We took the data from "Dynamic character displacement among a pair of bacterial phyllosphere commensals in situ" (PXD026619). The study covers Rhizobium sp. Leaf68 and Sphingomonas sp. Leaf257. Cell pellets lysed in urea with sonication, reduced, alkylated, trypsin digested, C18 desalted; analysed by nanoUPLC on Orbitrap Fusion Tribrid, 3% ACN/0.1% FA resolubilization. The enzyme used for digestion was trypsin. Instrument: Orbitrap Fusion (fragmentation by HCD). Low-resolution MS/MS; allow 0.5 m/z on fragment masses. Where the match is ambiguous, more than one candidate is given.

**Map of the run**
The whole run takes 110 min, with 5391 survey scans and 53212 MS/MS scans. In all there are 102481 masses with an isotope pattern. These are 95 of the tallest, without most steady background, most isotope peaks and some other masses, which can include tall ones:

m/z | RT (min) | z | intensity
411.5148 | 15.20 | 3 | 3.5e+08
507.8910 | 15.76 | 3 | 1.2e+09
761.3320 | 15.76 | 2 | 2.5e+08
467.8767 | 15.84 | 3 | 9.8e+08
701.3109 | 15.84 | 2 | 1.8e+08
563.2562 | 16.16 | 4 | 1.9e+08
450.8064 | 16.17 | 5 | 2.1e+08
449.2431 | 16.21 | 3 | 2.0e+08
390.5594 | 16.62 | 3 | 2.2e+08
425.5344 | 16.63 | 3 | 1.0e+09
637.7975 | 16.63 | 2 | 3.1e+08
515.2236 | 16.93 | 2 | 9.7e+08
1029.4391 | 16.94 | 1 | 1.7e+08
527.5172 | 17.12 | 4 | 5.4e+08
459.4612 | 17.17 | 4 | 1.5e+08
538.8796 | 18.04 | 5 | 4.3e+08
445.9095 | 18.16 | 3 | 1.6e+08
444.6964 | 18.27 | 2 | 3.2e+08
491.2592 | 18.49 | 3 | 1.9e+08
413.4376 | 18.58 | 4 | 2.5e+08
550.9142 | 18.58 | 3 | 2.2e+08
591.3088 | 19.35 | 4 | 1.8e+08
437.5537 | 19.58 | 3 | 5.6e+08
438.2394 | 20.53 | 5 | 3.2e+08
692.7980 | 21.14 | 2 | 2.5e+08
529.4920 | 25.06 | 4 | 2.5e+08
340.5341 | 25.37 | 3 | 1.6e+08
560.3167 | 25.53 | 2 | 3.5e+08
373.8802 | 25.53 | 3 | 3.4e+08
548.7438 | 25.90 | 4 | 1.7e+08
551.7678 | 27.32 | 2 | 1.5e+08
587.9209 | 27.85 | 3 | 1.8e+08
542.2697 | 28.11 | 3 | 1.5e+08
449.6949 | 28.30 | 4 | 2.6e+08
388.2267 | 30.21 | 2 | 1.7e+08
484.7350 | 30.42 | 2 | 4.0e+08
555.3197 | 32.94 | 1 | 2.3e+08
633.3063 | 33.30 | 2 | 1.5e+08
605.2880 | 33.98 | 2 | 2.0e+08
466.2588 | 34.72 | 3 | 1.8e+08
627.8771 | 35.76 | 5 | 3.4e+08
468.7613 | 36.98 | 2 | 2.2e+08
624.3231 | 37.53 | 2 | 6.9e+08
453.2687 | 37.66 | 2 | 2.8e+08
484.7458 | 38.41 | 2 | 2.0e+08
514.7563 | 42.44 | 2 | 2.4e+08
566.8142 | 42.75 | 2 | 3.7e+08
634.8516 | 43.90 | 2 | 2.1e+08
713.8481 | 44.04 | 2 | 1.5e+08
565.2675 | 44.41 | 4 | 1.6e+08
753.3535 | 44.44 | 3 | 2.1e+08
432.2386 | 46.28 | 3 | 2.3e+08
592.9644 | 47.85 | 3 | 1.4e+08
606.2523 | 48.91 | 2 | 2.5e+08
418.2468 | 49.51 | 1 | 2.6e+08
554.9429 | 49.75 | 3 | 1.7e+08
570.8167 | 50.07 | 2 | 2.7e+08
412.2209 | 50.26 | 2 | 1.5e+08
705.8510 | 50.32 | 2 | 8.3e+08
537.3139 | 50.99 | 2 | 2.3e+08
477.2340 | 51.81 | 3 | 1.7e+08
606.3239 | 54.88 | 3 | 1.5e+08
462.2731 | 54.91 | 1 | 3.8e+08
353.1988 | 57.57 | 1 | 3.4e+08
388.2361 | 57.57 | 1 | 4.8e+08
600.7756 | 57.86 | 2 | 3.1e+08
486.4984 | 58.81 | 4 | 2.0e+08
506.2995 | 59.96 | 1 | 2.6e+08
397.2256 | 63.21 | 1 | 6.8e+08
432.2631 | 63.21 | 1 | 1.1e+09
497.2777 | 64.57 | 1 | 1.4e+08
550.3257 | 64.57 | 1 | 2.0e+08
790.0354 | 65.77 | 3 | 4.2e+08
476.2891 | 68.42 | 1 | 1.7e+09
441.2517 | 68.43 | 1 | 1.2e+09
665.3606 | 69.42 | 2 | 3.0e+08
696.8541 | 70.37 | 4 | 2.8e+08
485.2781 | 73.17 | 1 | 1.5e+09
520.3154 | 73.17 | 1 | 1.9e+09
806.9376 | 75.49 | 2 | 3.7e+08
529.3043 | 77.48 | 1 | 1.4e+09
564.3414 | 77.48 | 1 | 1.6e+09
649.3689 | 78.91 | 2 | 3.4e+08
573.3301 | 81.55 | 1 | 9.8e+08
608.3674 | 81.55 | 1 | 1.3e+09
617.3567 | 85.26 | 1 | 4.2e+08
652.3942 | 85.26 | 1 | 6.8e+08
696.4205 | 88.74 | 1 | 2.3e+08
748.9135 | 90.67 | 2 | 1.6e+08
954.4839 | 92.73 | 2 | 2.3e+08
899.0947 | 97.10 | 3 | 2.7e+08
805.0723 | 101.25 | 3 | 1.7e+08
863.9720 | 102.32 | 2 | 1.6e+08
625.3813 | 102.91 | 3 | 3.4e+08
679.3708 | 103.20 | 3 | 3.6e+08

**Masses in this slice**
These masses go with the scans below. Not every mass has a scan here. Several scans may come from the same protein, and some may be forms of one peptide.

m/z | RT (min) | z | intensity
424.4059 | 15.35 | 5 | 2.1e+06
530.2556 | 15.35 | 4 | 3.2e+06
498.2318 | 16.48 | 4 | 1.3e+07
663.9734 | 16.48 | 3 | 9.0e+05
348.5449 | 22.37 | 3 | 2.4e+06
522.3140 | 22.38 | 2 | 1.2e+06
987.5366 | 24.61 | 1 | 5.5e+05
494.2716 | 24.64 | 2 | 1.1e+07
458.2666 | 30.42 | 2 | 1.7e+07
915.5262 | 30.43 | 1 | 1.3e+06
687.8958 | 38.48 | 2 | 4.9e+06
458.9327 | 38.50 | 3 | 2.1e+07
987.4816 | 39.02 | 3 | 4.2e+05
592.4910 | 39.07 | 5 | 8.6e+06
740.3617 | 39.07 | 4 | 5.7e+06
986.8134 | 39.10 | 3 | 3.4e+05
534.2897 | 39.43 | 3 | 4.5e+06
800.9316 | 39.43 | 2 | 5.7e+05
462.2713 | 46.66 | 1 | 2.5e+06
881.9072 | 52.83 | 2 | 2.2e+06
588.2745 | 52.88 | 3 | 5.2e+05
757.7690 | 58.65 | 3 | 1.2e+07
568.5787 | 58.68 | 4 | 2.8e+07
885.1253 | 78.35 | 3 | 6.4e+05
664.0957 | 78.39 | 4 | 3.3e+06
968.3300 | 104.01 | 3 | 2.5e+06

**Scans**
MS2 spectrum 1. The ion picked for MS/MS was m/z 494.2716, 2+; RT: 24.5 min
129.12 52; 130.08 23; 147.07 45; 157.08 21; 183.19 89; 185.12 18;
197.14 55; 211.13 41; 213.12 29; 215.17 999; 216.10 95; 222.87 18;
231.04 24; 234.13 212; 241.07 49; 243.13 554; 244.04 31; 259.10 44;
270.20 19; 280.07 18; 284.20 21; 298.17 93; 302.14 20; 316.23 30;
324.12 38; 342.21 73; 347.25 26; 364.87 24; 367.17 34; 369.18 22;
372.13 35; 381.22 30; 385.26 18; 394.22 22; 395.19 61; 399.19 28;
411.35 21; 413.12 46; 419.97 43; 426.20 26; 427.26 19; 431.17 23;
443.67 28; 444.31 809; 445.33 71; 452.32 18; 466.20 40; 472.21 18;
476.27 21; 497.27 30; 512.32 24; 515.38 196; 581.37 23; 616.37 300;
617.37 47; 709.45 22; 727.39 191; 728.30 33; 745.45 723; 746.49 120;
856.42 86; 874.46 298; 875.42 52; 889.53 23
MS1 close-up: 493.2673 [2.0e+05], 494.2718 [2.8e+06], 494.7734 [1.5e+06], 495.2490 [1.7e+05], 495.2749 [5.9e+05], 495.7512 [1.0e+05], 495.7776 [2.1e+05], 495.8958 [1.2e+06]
Matched peaks:
y_1+ +K	147.07
y_2+ +S	234.13
y_3+ +I	347.25
y_4+ +P	444.31
y_5+ +A	515.38
y_6+ +T	616.37
y_7+ +E	745.45
y_8+ +E	874.46
b_2+ +IE	243.13
b_3+ +E	372.13
y_1-H2O+	129.12
y_4-H2O+	426.20
y_5-H2O+	497.27
y_7-H2O+	727.39
y_8-H2O+	856.42
a_2+	215.17
y_6+ isotope	617.37
y_7+ isotope	746.49
y_8+ isotope	875.42
Peptide: IEETAPISK
Match confidence: confident
From: Small ribosomal subunit protein uS17 (rpsQ, A0ABU5LV96, Sphingomonas sanguinis)

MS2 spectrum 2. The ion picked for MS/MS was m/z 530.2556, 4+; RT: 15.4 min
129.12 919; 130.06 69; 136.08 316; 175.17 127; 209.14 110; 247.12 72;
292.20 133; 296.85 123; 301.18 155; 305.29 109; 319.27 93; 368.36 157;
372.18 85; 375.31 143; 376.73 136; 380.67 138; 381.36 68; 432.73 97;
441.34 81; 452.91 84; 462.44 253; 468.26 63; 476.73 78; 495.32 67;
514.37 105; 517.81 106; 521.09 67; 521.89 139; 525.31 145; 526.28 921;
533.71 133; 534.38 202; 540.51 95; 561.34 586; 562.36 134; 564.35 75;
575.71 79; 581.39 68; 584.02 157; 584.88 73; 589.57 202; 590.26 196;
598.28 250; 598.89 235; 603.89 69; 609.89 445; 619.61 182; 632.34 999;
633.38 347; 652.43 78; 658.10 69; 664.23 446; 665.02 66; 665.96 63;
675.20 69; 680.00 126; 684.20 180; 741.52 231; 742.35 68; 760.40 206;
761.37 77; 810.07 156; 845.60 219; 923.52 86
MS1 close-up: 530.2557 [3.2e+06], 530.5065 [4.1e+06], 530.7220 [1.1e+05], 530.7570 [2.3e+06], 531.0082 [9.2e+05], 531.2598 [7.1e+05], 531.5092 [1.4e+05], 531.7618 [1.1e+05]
Matched peaks:
y_1+ +R	175.17
y_3+ +TV	375.31
y_5+ +GE	561.34
y_6+ +A	632.34
y_7+ +K	760.40
y_8+ +Y	923.52
y_8++	462.44
y_10++ +NE	584.02
y_11++ +A	619.61
y_12++ +E	684.20
y_13++ +D	741.52
y_14++ +H	810.07
y_14+++	540.51
y_15++ +A	845.60
y_16+++ +H	609.89
y_17+++ +Y	664.23
b_2+ +KY	292.20
b_5++ +HAH	319.27
b_6++ +D	376.73
b_7++ +E	441.34
b_8++ +A	476.73
b_9++ +N	533.71
b_10++ +E	598.28
b_11++ +Y	680.00
Y immonium	136.08
y_5+ isotope	562.36
y_6+ isotope	633.38
y_7+ isotope	761.37
Peptide: KYHAHDEANEYKAGETVR
Match confidence: confident
From: Small ribosomal subunit protein uS17 (rpsQ, A0ABU5LV96, Sphingomonas sanguinis)

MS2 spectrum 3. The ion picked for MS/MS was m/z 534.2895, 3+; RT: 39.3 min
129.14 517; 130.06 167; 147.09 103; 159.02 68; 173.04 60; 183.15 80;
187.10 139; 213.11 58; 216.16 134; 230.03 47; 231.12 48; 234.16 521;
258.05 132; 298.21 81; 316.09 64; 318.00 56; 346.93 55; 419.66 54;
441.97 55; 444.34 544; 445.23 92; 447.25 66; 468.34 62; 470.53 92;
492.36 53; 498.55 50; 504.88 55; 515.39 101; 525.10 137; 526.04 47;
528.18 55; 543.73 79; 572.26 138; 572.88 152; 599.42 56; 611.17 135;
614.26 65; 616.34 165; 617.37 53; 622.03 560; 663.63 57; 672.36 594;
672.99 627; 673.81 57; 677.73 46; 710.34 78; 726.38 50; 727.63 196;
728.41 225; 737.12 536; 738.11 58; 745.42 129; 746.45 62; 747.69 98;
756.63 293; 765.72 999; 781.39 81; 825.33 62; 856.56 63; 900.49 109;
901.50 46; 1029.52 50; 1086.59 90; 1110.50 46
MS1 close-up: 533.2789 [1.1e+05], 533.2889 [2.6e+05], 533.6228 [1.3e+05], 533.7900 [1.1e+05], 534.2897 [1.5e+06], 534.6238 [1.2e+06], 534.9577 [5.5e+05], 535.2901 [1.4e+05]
Against scan 1, the neutral mass is about 613.32 Da heavier. The peaks in common include scan 1's y_1+, y_2+, y_4+, y_5+, y_6+ and y_7+. Moved by the same mass: that scan's b_2+ to 856.56 (b_8+ here).
Matched peaks:
y_1+ +K	147.09
y_2+ +S	234.16
y_4+ +PI	444.34
y_5+ +A	515.39
y_6+ +T	616.34
y_7+ +E	745.42
y_10++ +RIE	572.26
y_11++ +V	622.03
y_12++ +T	672.36
y_13++ +E	737.12
y_14++ +G	765.72
b_3+ +AGE	258.05
b_6+ +TVR	614.26
b_8+ +IE	856.56
b_10+ +ET	1086.59
b_10++	543.73
y_2-H2O+	216.16
y_6-NH3+	599.42
y_14-H2O++	756.63
a_3+	230.03
b_2+ or y_1-H2O+	129.14
y_4+ isotope	445.23
y_6+ isotope	617.37
y_7+ isotope	746.45
Peptide: AGETVRIEETAPISK
Match confidence: confident
From: Small ribosomal subunit protein uS17 (rpsQ, A0ABU5LV96, Sphingomonas sanguinis)

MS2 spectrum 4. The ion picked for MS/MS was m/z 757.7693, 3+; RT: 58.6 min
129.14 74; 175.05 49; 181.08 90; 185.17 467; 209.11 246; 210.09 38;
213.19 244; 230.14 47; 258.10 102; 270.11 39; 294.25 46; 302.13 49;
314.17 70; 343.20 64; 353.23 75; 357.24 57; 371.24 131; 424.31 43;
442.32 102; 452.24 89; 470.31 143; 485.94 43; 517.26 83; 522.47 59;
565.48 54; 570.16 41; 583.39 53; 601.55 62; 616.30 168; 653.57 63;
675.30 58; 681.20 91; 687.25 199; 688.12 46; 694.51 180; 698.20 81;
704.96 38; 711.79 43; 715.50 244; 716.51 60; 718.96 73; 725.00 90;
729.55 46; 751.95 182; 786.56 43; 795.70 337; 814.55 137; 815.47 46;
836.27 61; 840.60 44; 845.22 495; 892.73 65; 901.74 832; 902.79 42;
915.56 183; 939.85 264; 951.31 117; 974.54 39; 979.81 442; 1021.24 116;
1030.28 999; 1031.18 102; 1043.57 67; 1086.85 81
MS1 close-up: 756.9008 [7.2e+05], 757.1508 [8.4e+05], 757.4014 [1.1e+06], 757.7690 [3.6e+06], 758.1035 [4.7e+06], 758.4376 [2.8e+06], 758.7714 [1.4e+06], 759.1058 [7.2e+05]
Matched peaks:
y_1+ +R	175.05
y_4+ +NVE	517.26
y_5+ +V	616.30
y_6+ +V	715.50
y_7+ +V	814.55
y_8+ +T	915.56
y_9+ +K	1043.57
y_9++	522.47
y_12++ +KTD	694.51
y_14++ +SD	795.70
y_15++ +V	845.22
y_16++ +I	901.74
y_17++ +V	951.31
y_18++ +G	979.81
y_19++ +T	1030.28
y_19+++	687.25
y_20++ +L	1086.85
y_20+++	725.00
b_2+ +VL	213.19
b_3+ +T	314.17
b_4+ +G	371.24
b_5+ +V	470.31
b_6+ +I	583.39
b_14++	729.55
y_14-H2O++	786.56
y_19-H2O++	1021.24
b_4-H2O+	353.23
b_5-H2O+	452.24
b_6-H2O+	565.48
a_2+	185.17
a_5+	442.32
y_6+ isotope	716.51
y_7+ isotope	815.47
Peptide: VLTGVIVSDKTDKTVVVNVER
Match confidence: confident
From: Small ribosomal subunit protein uS17 (rpsQ, A0ABU5LV96, Sphingomonas sanguinis)

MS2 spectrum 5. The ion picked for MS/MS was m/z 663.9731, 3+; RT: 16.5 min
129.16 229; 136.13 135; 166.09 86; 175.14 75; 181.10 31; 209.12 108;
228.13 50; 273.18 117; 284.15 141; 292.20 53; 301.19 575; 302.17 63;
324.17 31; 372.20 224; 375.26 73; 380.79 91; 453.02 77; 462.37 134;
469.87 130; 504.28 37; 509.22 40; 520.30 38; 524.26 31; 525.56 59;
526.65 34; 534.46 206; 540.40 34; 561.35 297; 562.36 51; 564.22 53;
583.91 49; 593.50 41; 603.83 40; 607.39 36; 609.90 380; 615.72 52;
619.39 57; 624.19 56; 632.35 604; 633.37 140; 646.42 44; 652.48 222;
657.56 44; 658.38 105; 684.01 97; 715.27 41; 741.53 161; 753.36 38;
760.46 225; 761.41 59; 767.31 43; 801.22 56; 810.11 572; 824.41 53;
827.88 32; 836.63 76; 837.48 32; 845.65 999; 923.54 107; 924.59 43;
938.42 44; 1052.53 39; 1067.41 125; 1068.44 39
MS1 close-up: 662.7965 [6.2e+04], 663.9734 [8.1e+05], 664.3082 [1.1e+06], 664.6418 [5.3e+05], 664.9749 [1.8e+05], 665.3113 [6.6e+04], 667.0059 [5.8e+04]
Compared with scan 2, this peptide measures about 128.10 Da lighter. Recurring here: that scan's y_8++, y_10++, y_11++, y_12++, y_13++, y_14++, y_15++ and y_16+++. Shifted by that mass, divided by the ion's charge: that scan's b_9++ to 469.87 (b_8++ here), b_10++ to 534.46 (b_9++ here), b_11++ to 615.72 (b_10++ here).
Matched peaks:
y_1+ +R	175.14
y_3+ +TV	375.26
y_4+ +E	504.28
y_5+ +G	561.35
y_6+ +A	632.35
y_7+ +K	760.46
y_7++	380.79
y_8+ +Y	923.54
y_8++	462.37
y_9+ +E	1052.53
y_10++ +N	583.91
y_11++ +A	619.39
y_12++ +E	684.01
y_13++ +D	741.53
y_14++ +H	810.11
y_15++ +A	845.65
y_16+++ +H	609.90
b_2+ +YH	301.19
b_3+ +A	372.20
b_4+ +H	509.22
b_5+ +D	624.19
b_6+ +E	753.36
b_7+ +A	824.41
b_8+ +N	938.42
b_8++	469.87
b_9+ +E	1067.41
b_9++	534.46
b_10++ +Y	615.72
b_12++ +KA	715.27
b_2-NH3+	284.15
a_2+	273.18
parent-H2O+++	658.38
Y immonium	136.13
y_5+ isotope	562.36
y_6+ isotope	633.37
y_7+ isotope	761.41
y_8+ isotope	924.59
b_9+ isotope	1068.44
Peptide: YHAHDEANEYKAGETVR
Match confidence: confident
From: Small ribosomal subunit protein uS17 (rpsQ, A0ABU5LV96, Sphingomonas sanguinis)

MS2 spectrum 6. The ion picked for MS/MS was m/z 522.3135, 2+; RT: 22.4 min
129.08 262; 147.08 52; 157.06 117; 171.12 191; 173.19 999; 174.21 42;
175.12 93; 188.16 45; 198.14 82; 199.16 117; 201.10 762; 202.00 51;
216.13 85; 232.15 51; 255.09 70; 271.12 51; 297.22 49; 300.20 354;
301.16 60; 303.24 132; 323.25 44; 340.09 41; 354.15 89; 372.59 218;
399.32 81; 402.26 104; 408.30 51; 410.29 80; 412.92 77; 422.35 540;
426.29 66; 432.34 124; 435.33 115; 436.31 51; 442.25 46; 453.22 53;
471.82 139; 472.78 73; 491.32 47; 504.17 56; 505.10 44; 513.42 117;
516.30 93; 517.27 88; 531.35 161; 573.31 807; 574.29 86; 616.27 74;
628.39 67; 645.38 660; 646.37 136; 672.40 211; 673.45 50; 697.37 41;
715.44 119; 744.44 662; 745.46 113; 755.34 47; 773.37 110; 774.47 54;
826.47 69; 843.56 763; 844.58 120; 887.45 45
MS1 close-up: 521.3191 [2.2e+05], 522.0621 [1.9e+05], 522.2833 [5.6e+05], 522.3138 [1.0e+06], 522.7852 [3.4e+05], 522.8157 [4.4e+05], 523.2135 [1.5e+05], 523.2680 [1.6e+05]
Matched peaks:
y_1+ +K	147.08
y_2+ +R	303.24
y_3+ +E	432.34
y_4+ +V	531.35
y_5+ +N	645.38
y_5++	323.25
y_6+ +V	744.44
y_7+ +V	843.56
y_7++	422.35
y_8++ +V	471.82
b_2+ +TV	201.10
b_3+ +V	300.20
b_4+ +V	399.32
y_1-H2O+	129.08
y_5-NH3+	628.39
y_7-NH3+	826.47
a_2+	173.19
y_5+ isotope	646.37
y_6+ isotope	745.46
y_7+ isotope	844.58
Peptide: TVVVNVERK
Match confidence: confident
From: Small ribosomal subunit protein uS17 (rpsQ, A0ABU5LV96, Sphingomonas sanguinis)

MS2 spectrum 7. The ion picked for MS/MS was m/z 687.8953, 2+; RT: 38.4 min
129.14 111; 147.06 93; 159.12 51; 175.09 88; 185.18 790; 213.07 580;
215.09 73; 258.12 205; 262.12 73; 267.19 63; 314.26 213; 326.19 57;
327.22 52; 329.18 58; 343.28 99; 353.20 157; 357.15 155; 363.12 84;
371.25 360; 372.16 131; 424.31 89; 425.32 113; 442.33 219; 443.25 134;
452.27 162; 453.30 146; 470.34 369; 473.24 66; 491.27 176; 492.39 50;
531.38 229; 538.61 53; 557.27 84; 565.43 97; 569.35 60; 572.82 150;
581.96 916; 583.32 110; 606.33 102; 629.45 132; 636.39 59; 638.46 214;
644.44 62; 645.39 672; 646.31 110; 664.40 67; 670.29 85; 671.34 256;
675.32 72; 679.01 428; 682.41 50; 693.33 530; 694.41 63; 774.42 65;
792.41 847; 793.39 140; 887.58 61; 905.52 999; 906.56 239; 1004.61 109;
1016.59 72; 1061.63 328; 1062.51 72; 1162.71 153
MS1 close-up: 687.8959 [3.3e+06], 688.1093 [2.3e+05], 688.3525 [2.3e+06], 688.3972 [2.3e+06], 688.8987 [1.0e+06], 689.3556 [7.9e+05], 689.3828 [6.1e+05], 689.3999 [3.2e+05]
Against scan 4, this peptide measures about 896.51 Da lighter. Shared peaks include that scan's b_2+, b_3+, b_4+, b_5+ and b_6+. Moved by the same mass, divided by the ion's charge: scan 4's y_9+ to 147.06 (y_1+ here), y_18++ to 531.38 (y_10++ here), y_19++ to 581.96 (y_11++ here), y_20++ to 638.46 (y_12++ here).
Matched peaks:
y_1+ +K	147.06
y_2+ +D	262.12
y_3+ +T	363.12
y_4+ +K	491.27
y_5+ +D	606.33
y_6+ +S	693.33
y_7+ +V	792.41
y_8+ +I	905.52
y_9+ +V	1004.61
y_10+ +G	1061.63
y_10++	531.38
y_11+ +T	1162.71
y_11++	581.96
y_12++ +L	638.46
b_2+ +VL	213.07
b_3+ +T	314.26
b_4+ +G	371.25
b_5+ +V	470.34
b_6+ +I	583.32
b_7+ +V	682.41
y_1-H2O+	129.14
y_4-H2O+	473.24
y_6-H2O+	675.32
y_7-H2O+	774.42
y_8-H2O+	887.58
y_11-H2O++	572.82
y_12-H2O++	629.45
b_4-H2O+	353.20
b_5-H2O+	452.27
b_6-H2O+	565.43
b_7-H2O+	664.40
a_2+	185.18
a_4+	343.28
a_5+	442.33
parent-H2O++	679.01
b_4+ isotope	372.16
y_4+ isotope	492.39
y_6+ isotope	694.41
y_7+ isotope	793.39
y_8+ isotope	906.56
y_10+ isotope	1062.51
Peptide: VLTGVIVSDKTDK
Match confidence: confident
From: Small ribosomal subunit protein uS17 (rpsQ, A0ABU5LV96, Sphingomonas sanguinis)

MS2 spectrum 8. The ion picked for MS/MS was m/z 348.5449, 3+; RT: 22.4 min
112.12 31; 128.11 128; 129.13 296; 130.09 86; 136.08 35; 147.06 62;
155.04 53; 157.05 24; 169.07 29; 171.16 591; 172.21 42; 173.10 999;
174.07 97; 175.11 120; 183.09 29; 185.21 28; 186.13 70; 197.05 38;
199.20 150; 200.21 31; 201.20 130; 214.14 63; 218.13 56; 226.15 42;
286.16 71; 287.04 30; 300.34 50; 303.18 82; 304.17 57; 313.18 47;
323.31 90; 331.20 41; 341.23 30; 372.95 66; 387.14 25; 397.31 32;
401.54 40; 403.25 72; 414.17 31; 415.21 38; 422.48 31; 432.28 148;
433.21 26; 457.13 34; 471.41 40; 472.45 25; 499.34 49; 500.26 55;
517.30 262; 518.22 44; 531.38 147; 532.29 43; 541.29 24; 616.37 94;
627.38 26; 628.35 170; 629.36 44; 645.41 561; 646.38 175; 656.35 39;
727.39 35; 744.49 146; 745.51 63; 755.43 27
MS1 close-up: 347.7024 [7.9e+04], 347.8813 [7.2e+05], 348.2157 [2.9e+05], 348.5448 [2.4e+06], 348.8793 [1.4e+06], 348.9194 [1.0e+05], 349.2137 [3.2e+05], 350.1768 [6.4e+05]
Same neutral mass as scan 6, in a different charge state and at about the same time. The peaks in common include that scan's b_3+, y_1+, y_2+, y_3+, y_4+, y_5+, y_5++ and y_6+.
Matched peaks:
y_1+ +K	147.06
y_2+ +R	303.18
y_3+ +E	432.28
y_4+ +V	531.38
y_5+ +N	645.41
y_5++	323.31
y_6+ +V	744.49
b_2+ +TV	201.20
b_3+ +V	300.34
y_1-H2O+	129.13
y_5-NH3+	628.35
a_2+	173.10
y_3+ isotope	433.21
y_4+ isotope	532.29
y_5-NH3+ isotope	629.36
y_5+ isotope	646.38
y_6+ isotope	745.51
Peptide: TVVVNVERK
Match confidence: confident
From: Small ribosomal subunit protein uS17 (rpsQ, A0ABU5LV96, Sphingomonas sanguinis)

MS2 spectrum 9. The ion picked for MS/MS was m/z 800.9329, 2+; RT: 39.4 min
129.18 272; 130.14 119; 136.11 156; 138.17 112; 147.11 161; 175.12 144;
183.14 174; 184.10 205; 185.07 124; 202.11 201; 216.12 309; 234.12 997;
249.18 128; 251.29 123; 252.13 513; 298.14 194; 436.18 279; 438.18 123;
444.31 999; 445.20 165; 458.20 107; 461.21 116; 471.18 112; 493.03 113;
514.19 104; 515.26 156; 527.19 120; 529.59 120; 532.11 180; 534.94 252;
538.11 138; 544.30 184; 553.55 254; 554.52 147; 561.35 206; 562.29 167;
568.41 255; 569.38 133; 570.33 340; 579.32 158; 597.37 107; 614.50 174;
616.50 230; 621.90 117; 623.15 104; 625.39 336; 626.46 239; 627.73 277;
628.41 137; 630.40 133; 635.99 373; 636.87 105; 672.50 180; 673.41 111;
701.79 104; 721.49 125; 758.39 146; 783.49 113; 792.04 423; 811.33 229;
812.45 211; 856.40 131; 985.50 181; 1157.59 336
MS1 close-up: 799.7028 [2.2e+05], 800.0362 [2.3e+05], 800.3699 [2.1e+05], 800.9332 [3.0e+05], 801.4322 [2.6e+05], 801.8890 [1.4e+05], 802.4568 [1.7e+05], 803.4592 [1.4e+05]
The same neutral mass as scan 3, in a different charge state and at about the same time. Shared peaks include that scan's b_8+, y_1+, y_2+, y_4+, y_5+, y_6+, y_11++ and y_12++.
Matched peaks:
y_1+ +K	147.11
y_2+ +S	234.12
y_4+ +PI	444.31
y_5+ +A	515.26
y_6+ +T	616.50
y_11++	621.90
y_12++ +T	672.50
b_5+	458.20
b_8+ +RIE	856.40
b_9+ +E	985.50
b_11+ +TA	1157.59
y_2-H2O+	216.12
b_6-NH3+	597.37
b_2+ or y_1-H2O+	129.18
parent-H2O++	792.04
y_4+ isotope	445.20
Peptide: AGETVRIEETAPISK
Match confidence: confident
From: Small ribosomal subunit protein uS17 (rpsQ, A0ABU5LV96, Sphingomonas sanguinis)

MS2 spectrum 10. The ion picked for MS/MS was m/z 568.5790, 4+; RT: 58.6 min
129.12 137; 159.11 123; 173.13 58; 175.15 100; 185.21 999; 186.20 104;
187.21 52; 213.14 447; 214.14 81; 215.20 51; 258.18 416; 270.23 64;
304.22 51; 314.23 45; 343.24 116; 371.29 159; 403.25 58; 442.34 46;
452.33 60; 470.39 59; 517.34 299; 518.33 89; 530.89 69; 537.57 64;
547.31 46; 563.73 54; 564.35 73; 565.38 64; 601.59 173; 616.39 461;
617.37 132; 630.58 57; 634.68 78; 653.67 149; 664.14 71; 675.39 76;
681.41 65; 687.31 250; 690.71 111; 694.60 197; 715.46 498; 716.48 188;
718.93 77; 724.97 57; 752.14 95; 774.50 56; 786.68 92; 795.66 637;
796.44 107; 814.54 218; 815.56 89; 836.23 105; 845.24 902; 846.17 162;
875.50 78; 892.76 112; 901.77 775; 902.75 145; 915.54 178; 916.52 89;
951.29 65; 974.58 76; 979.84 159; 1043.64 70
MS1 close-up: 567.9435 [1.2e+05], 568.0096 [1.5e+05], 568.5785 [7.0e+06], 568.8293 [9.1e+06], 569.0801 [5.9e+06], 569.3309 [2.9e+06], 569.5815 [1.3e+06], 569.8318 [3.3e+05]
Same neutral mass as scan 4, in a different charge state and at about the same time. Shared peaks include scan 4's y_9+, y_12++, y_14++, y_15++, y_16++, y_17++, y_18++ and y_19+++.
Matched peaks:
y_1+ +R	175.15
y_2+ +E	304.22
y_3+ +V	403.25
y_4+ +N	517.34
y_5+ +V	616.39
y_6+ +V	715.46
y_7+ +V	814.54
y_8+ +T	915.54
y_9+ +K	1043.64
y_11++ +TD	630.58
y_12++ +K	694.60
y_13++ +D	752.14
y_14++ +S	795.66
y_15++ +V	845.24
y_16++ +I	901.77
y_16+++	601.59
y_17++ +V	951.29
y_18++ +G	979.84
y_18+++	653.67
y_19+++ +T	687.31
b_2+ +VL	213.14
b_3+ +T	314.23
b_4+ +G	371.29
b_5+ +V	470.39
y_14-H2O++	786.68
y_15-H2O++	836.23
y_16-H2O++	892.76
b_5-H2O+	452.33
a_2+	185.21
a_4+	343.24
a_5+	442.34
y_4+ isotope	518.33
y_5+ isotope	617.37
y_6+ isotope	716.48
y_7+ isotope	815.56
y_8+ isotope	916.52
Peptide: VLTGVIVSDKTDKTVVVNVER
Match confidence: confident
From: Small ribosomal subunit protein uS17 (rpsQ, A0ABU5LV96, Sphingomonas sanguinis)

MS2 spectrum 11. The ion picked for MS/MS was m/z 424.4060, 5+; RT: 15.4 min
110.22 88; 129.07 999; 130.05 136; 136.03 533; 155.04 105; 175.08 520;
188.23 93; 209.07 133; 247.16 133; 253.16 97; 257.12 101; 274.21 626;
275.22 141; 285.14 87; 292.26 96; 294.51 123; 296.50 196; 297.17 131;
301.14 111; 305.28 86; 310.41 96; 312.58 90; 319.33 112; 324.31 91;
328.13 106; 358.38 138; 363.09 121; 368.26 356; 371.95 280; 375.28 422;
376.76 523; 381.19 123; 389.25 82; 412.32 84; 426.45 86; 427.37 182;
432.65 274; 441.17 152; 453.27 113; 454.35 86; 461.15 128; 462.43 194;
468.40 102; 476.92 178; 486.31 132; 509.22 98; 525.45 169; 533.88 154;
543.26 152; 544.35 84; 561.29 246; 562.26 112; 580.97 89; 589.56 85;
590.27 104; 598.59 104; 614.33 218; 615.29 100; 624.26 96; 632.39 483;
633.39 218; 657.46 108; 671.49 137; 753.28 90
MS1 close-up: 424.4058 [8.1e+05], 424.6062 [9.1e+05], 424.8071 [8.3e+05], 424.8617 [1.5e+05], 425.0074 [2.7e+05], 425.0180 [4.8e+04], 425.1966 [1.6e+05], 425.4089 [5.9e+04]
The same neutral mass as scan 2, at another charge and at about the same time. Shared peaks include that scan's b_6++, b_7++, b_8++, b_9++, y_1+, y_3+, y_5+ and y_6+.
Matched peaks:
y_1+ +R	175.08
y_2+ +V	274.21
y_3+ +T	375.28
y_5+ +GE	561.29
y_6+ +A	632.39
b_2+ +KY	292.26
b_5++ +HAH	319.33
b_6++ +D	376.76
b_7++ +E	441.17
b_8++ +A	476.92
b_9++ +N	533.88
y_4-H2O+	486.31
y_5-H2O+	543.26
y_6-H2O+	614.33
H immonium	110.22
Y immonium	136.03
y_5+ isotope	562.26
y_6+ isotope	633.39
Peptide: KYHAHDEANEYKAGETVR
Match confidence: confident
From: Small ribosomal subunit protein uS17 (rpsQ, A0ABU5LV96, Sphingomonas sanguinis)

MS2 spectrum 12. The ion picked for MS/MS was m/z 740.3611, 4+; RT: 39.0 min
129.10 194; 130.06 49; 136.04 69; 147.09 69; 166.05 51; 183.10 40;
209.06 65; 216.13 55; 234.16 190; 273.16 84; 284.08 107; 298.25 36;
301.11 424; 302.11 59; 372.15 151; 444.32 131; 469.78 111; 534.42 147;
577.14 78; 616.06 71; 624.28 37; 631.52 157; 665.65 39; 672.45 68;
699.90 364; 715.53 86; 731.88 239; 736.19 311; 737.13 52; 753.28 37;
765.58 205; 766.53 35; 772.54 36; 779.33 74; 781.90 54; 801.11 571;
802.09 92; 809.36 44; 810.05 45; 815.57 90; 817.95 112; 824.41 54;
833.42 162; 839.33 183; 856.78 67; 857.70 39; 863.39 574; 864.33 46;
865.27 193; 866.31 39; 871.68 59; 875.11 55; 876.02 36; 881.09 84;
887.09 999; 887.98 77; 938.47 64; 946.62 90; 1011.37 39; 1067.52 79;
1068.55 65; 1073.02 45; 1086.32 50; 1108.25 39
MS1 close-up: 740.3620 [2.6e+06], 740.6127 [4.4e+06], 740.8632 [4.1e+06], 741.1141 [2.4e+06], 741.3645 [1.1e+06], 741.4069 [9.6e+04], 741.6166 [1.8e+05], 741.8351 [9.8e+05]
Compared with scan 5, this peptide measures about 968.52 Da heavier. Recurring here: scan 5's b_3+, b_5+, b_6+, b_7+, b_8+, b_8++, b_9+ and b_12++. Shifted by that mass, divided by the ion's charge: scan 5's y_7++ to 865.27 (y_16++ here), y_8++ to 946.62 (y_17++ here).
Matched peaks:
y_1+ +K	147.09
y_2+ +S	234.16
y_4+ +PI	444.32
y_12++	672.45
y_14++ +GE	765.58
y_15++ +A	801.11
y_16++ +K	865.27
y_17++ +Y	946.62
y_17+++	631.52
y_23+++	863.39
y_24+++ +A	887.09
b_2+ +YH	301.11
b_3+ +A	372.15
b_5+ +HD	624.28
b_6+ +E	753.28
b_7+ +A	824.41
b_8+ +N	938.47
b_8++	469.78
b_9+ +E	1067.52
b_12++ +YKA	715.53
b_21+++	815.57
b_22+++ +A	839.33
y_1-H2O+	129.10
y_2-H2O+	216.13
a_2+	273.16
b_9++ or y_15+++	534.42
b_9+ isotope	1068.55
Peptide: YHAHDEANEYKAGETVRIEETAPISK
Match confidence: confident
From: Small ribosomal subunit protein uS17 (rpsQ, A0ABU5LV96, Sphingomonas sanguinis)

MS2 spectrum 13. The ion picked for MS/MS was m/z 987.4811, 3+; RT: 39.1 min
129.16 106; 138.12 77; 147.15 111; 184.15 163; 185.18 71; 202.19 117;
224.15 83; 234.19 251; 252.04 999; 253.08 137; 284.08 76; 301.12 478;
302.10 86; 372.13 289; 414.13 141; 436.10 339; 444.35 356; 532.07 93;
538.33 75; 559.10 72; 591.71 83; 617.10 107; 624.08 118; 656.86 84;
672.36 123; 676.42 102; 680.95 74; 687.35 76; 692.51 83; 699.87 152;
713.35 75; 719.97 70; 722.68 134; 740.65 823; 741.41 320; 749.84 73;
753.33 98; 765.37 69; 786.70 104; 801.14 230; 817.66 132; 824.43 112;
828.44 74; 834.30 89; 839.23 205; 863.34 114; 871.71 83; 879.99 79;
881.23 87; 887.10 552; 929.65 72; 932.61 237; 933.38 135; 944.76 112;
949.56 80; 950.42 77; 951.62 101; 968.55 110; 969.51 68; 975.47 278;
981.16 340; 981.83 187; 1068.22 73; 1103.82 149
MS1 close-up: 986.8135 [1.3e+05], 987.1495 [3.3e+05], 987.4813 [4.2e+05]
Matched peaks:
y_1+ +K	147.15
y_2+ +S	234.19
y_4+ +PI	444.35
y_12++	672.36
y_14++ +GE	765.37
y_15++ +A	801.14
y_19++	1068.22
y_20++ +A	1103.82
y_22+++ +DE	817.66
y_23+++ +H	863.34
y_24+++ +A	887.10
b_2+ +YH	301.12
b_3+ +A	372.13
b_5+ +HD	624.08
b_6+ +E	753.33
b_7+ +A	824.43
b_22+++	839.23
b_23+++ +P	871.71
y_1-H2O+	129.16
parent-H2O+++	981.16
Peptide: YHAHDEANEYKAGETVRIEETAPISK at M+2
Match confidence: probable
From: Small ribosomal subunit protein uS17 (rpsQ, A0ABU5LV96, Sphingomonas sanguinis)

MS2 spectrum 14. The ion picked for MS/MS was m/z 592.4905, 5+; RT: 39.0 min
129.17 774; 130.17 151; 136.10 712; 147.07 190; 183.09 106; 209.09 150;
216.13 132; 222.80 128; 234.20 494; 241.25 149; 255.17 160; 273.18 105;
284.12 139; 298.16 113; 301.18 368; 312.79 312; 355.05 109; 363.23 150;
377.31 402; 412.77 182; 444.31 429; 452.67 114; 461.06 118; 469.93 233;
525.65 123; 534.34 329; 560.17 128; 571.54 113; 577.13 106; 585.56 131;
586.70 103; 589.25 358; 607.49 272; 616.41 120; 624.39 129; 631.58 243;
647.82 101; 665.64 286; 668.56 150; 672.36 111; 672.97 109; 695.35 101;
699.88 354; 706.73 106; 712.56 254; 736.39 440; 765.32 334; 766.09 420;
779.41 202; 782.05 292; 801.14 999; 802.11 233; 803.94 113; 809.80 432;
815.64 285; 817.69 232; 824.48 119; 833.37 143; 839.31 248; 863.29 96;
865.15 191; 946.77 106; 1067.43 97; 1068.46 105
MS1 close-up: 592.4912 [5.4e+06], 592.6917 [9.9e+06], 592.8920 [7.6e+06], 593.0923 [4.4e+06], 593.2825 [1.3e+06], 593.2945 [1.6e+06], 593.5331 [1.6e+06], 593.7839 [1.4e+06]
Same neutral mass as scan 12, at another charge and at about the same time. Recurring here: scan 12's y_2+, y_4+, y_14++, y_15++, y_16++, y_17++, y_17+++ and y_23+++.
Matched peaks:
y_1+ +K	147.07
y_2+ +S	234.20
y_4+ +PI	444.31
y_4++	222.80
y_6+ +TA	616.41
y_14++	765.32
y_15++ +A	801.14
y_16++ +K	865.15
y_17++ +Y	946.77
y_17+++	631.58
y_19++ +NE	1068.46
y_19+++	712.56
y_20+++ +A	736.39
y_21+++ +E	779.41
y_22+++ +D	817.69
y_23+++ +H	863.29
b_2+ +YH	301.18
b_4++ +AH	255.17
b_5+ +D	624.39
b_5++	312.79
b_6++ +E	377.31
b_7+ +A	824.48
b_7++	412.77
b_8++ +N	469.93
b_9+ +E	1067.43
b_21+++	815.64
b_22+++ +A	839.31
y_1-H2O+	129.17
y_2-H2O+	216.13
a_2+	273.18
b_9++ or y_15+++	534.34
parent-H2O^5	589.25
Y immonium	136.10
Peptide: YHAHDEANEYKAGETVRIEETAPISK
Match confidence: confident
From: Small ribosomal subunit protein uS17 (rpsQ, A0ABU5LV96, Sphingomonas sanguinis)

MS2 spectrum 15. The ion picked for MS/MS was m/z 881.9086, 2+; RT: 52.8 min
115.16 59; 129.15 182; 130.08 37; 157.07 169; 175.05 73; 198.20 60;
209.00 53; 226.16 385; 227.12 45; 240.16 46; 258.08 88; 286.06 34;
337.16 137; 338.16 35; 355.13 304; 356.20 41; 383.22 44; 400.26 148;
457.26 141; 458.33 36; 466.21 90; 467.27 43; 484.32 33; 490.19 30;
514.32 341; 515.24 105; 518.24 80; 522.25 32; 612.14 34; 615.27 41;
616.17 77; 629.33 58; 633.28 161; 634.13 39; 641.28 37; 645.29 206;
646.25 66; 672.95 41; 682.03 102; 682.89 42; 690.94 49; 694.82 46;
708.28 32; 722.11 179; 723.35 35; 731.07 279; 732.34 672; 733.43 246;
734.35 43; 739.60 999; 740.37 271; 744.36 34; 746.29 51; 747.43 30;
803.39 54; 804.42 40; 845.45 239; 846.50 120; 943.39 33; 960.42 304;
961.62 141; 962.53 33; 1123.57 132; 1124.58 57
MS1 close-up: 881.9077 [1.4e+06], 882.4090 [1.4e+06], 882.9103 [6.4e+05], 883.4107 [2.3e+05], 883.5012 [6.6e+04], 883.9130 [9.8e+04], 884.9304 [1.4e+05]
Matched peaks:
y_1+ +R	175.05
y_3+ +PQ	400.26
y_4+ +G	457.26
y_5+ +G	514.32
y_6+ +M	645.29
y_7+ +S	732.34
y_8+ +I	845.45
y_9+ +D	960.42
y_10+ +Y	1123.57
y_12++ +QE	690.94
y_13++ +P	739.60
b_2+ +GV	157.07
b_7+	803.39
y_9-NH3+	943.39
y_12-H2O++	682.03
a_2+	129.15
a_3+	258.08
a_4+	355.13
y_4+ isotope	458.33
y_5+ isotope	515.24
y_6+ isotope	646.25
y_7+ isotope	733.43
y_8+ isotope	846.50
y_10+ isotope	1124.58
Peptide: GVEPQEYDISMGGPQR
Match confidence: confident
From: Glutaredoxin (grxC, A0ABU5LQ05, Sphingomonas sanguinis)

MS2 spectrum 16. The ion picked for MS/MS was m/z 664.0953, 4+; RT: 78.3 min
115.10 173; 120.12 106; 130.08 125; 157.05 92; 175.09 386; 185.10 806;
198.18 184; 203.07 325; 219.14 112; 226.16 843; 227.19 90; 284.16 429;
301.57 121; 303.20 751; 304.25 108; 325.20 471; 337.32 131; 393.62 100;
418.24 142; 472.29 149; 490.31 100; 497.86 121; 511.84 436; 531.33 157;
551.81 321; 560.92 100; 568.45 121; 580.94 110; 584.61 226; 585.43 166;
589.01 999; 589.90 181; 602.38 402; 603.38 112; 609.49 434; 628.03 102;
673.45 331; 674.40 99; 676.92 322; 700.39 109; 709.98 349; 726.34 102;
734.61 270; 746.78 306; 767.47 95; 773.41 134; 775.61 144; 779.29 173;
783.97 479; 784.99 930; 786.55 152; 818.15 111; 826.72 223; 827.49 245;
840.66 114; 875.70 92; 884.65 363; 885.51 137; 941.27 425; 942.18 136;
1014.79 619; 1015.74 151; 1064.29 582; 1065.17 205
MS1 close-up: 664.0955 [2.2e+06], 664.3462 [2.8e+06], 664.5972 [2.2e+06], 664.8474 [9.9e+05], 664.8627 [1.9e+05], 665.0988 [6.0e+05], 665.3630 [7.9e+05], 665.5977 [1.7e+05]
Matched peaks:
y_1+ +R	175.09
y_2+ +K	303.20
y_3+ +D	418.24
y_4+ +L	531.33
y_5+ +A	602.38
y_6+ +A	673.45
y_6++	337.32
y_7+ +L	786.55
y_11++	580.94
y_12++ +G	609.49
y_14++ +HI	734.61
y_16+++ +GQ	551.81
y_17++ +D	884.65
y_18++ +I	941.27
y_19++ +F	1014.79
y_19+++	676.92
y_20++ +V	1064.29
y_22+++ +PQ	784.99
b_2+ +TT	203.07
b_7+	773.41
y_1-H2O+	157.05
b_2-H2O+	185.10
b_3-H2O+	284.16
y_20+++ or b_13-H2O++	709.98
y_16-H2O++ or y_23+++	818.15
F immonium	120.12
y_5+ isotope	603.38
y_6+ isotope	674.40
Peptide: TTVPQVFIDGQHIGGSDDLAALDKR
Match confidence: confident
From: Glutaredoxin (grxC, A0ABU5LQ05, Sphingomonas sanguinis)

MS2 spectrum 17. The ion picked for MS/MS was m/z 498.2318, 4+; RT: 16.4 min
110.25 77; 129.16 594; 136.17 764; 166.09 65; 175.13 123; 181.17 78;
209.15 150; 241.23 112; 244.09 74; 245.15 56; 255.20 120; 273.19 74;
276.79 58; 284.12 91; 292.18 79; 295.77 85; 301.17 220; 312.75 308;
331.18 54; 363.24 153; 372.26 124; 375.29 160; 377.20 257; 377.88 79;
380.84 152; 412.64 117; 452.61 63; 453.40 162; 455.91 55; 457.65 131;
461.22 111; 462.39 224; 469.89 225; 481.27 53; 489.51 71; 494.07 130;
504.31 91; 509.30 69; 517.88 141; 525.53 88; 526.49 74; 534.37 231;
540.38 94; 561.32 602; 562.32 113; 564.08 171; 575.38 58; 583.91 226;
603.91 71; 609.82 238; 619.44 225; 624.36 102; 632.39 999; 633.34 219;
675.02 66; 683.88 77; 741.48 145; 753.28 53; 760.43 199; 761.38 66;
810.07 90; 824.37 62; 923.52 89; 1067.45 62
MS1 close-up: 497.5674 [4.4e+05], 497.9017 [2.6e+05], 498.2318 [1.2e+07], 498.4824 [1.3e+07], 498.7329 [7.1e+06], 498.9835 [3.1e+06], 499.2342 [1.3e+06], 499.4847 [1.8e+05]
The same neutral mass as scan 5, at another charge and at about the same time. Recurring here: scan 5's y_8+, y_8++, y_10++, y_11++, y_12++, y_13++, y_14++ and y_16+++.
Matched peaks:
y_1+ +R	175.13
y_3+ +TV	375.29
y_4+ +E	504.31
y_5+ +G	561.32
y_6+ +A	632.39
y_7+ +K	760.43
y_7++	380.84
y_8+ +Y	923.52
y_8++	462.39
y_10++ +NE	583.91
y_11++ +A	619.44
y_12++ +E	683.88
y_13++ +D	741.48
y_14++ +H	810.07
y_14+++	540.38
y_15+++ +A	564.08
y_16+++ +H	609.82
b_2+ +YH	301.17
b_3+ +A	372.26
b_4+ +H	509.30
b_4++	255.20
b_5+ +D	624.36
b_5++	312.75
b_6+ +E	753.28
b_6++	377.20
b_7+ +A	824.37
b_7++	412.64
b_8++ +N	469.89
b_9+ +E	1067.45
b_9++	534.37
y_8-H2O++	453.40
y_9-H2O++	517.88
y_12-H2O++	675.02
a_2+	273.19
a_4+	481.27
parent-H2O++++	494.07
H immonium	110.25
Y immonium	136.17
y_5+ isotope	562.32
y_6+ isotope	633.34
y_7+ isotope	761.38
Peptide: YHAHDEANEYKAGETVR
Match confidence: confident
From: Small ribosomal subunit protein uS17 (rpsQ, A0ABU5LV96, Sphingomonas sanguinis)

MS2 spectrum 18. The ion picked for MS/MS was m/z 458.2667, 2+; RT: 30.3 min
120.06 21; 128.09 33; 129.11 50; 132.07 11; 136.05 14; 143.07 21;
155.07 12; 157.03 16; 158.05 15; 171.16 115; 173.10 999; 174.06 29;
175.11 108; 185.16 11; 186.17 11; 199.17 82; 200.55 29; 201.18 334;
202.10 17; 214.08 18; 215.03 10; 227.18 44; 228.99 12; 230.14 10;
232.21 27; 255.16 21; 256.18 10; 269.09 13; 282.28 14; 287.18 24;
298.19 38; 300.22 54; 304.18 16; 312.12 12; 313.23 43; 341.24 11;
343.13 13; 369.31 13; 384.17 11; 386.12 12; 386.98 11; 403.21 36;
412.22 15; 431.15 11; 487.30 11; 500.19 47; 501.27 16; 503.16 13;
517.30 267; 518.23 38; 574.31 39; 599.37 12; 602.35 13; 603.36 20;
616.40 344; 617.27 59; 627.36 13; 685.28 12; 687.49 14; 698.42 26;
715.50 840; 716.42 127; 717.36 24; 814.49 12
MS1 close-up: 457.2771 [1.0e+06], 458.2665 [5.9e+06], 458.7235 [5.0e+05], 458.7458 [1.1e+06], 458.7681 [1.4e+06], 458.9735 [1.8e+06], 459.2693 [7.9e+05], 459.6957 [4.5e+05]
Compared with scan 6, the neutral mass is about 128.09 Da lighter. Shared peaks include that scan's b_2+ and b_3+. Shifted by that mass: that scan's y_2+ to 175.11 (y_1+ here), y_4+ to 403.21 (y_3+ here), y_5+ to 517.30 (y_4+ here), y_6+ to 616.40 (y_5+ here), y_7+ to 715.50 (y_6+ here).
Matched peaks:
y_1+ +R	175.11
y_3+ +VE	403.21
y_4+ +N	517.30
y_5+ +V	616.40
y_6+ +V	715.50
b_2+ +TV	201.18
b_3+ +V	300.22
y_2-NH3+	287.18
y_4-NH3+	500.19
y_6-NH3+	698.42
a_2+	173.10
y_4-NH3+ isotope	501.27
y_4+ isotope	518.23
y_5+ isotope	617.27
y_6+ isotope	716.42
Peptide: TVVVNVER
Match confidence: confident
From: Small ribosomal subunit protein uS17 (rpsQ, A0ABU5LV96, Sphingomonas sanguinis)

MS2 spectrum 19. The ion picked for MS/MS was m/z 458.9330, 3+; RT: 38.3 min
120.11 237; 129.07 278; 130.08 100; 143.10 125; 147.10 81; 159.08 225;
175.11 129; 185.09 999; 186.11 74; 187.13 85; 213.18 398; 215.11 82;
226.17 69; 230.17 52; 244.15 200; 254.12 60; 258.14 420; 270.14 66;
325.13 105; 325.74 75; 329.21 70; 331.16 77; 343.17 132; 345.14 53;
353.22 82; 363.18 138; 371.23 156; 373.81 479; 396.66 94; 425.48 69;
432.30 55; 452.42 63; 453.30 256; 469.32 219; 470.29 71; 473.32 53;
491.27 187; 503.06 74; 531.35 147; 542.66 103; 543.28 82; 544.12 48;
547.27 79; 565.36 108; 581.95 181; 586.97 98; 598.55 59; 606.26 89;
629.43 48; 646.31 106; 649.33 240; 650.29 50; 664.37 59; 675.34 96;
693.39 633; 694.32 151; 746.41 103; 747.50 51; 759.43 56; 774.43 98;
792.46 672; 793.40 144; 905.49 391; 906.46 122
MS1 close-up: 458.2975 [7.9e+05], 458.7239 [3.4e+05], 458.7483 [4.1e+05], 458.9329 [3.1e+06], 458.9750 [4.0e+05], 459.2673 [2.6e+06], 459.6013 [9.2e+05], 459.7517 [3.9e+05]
The same neutral mass as scan 7, at another charge and at about the same time. The peaks in common include that scan's y_3+, y_4+, y_5+, y_6+, y_7+, y_8+, y_10++ and y_11++.
Matched peaks:
y_1+ +K	147.10
y_3+ +TD	363.18
y_4+ +K	491.27
y_5+ +D	606.26
y_6+ +S	693.39
y_7+ +V	792.46
y_7++	396.66
y_8+ +I	905.49
y_9++ +V	503.06
y_10++ +G	531.35
y_11++ +T	581.95
b_2+ +VL	213.18
b_4+ +TG	371.23
y_1-H2O+	129.07
y_2-H2O+	244.15
y_3-H2O+	345.14
y_4-H2O+	473.32
y_6-H2O+	675.34
y_7-H2O+	774.43
y_12-H2O++	629.43
b_4-H2O+	353.22
b_6-H2O+	565.36
b_7-H2O+	664.37
a_2+	185.09
y_6+ isotope	694.32
y_7+ isotope	793.40
y_8+ isotope	906.46
Peptide: VLTGVIVSDKTDK
Match confidence: confident
From: Small ribosomal subunit protein uS17 (rpsQ, A0ABU5LV96, Sphingomonas sanguinis)

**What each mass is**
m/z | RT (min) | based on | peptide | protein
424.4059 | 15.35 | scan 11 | KYHAHDEANEYKAGETVR | rpsQ
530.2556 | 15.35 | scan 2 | KYHAHDEANEYKAGETVR | rpsQ
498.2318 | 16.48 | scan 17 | YHAHDEANEYKAGETVR | rpsQ
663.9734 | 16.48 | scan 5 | YHAHDEANEYKAGETVR | rpsQ
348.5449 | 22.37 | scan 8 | TVVVNVERK | rpsQ
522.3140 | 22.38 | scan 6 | TVVVNVERK | rpsQ
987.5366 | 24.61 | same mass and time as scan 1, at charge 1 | IEETAPISK | rpsQ
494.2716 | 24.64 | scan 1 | IEETAPISK | rpsQ
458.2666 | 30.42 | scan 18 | TVVVNVER | rpsQ
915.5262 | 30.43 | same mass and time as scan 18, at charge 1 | TVVVNVER | rpsQ
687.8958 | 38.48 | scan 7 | VLTGVIVSDKTDK | rpsQ
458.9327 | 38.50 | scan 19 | VLTGVIVSDKTDK | rpsQ
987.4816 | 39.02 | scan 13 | YHAHDEANEYKAGETVRIEETAPISK at M+2 | rpsQ
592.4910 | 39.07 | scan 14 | YHAHDEANEYKAGETVRIEETAPISK | rpsQ
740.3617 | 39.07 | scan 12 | YHAHDEANEYKAGETVRIEETAPISK | rpsQ
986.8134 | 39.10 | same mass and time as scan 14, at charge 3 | YHAHDEANEYKAGETVRIEETAPISK | rpsQ
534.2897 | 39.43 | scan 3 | AGETVRIEETAPISK | rpsQ
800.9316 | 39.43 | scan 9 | AGETVRIEETAPISK | rpsQ
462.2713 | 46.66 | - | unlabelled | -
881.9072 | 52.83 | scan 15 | GVEPQEYDISMGGPQR | grxC
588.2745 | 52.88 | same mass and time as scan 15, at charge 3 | GVEPQEYDISMGGPQR | grxC
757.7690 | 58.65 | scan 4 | VLTGVIVSDKTDKTVVVNVER | rpsQ
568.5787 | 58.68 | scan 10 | VLTGVIVSDKTDKTVVVNVER | rpsQ
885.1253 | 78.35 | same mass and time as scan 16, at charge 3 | TTVPQVFIDGQHIGGSDDLAALDKR | grxC
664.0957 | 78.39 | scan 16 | TTVPQVFIDGQHIGGSDDLAALDKR | grxC
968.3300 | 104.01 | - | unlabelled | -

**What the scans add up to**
- Scans 1, 2, 3, 4, 5, 6, 7, 8, 9, 10, 11, 12, 13, 14, 17, 18 and 19: 9 peptides of Small ribosomal subunit protein uS17 (rpsQ, A0ABU5LV96, Sphingomonas sanguinis). These scans cover residues 5-26 and 41-67 of its 90 residues.
- Scans 15 and 16: 2 peptides of Glutaredoxin (grxC, A0ABU5LQ05, Sphingomonas sanguinis). These scans cover residues 26-41 and 52-76 of its 85 residues.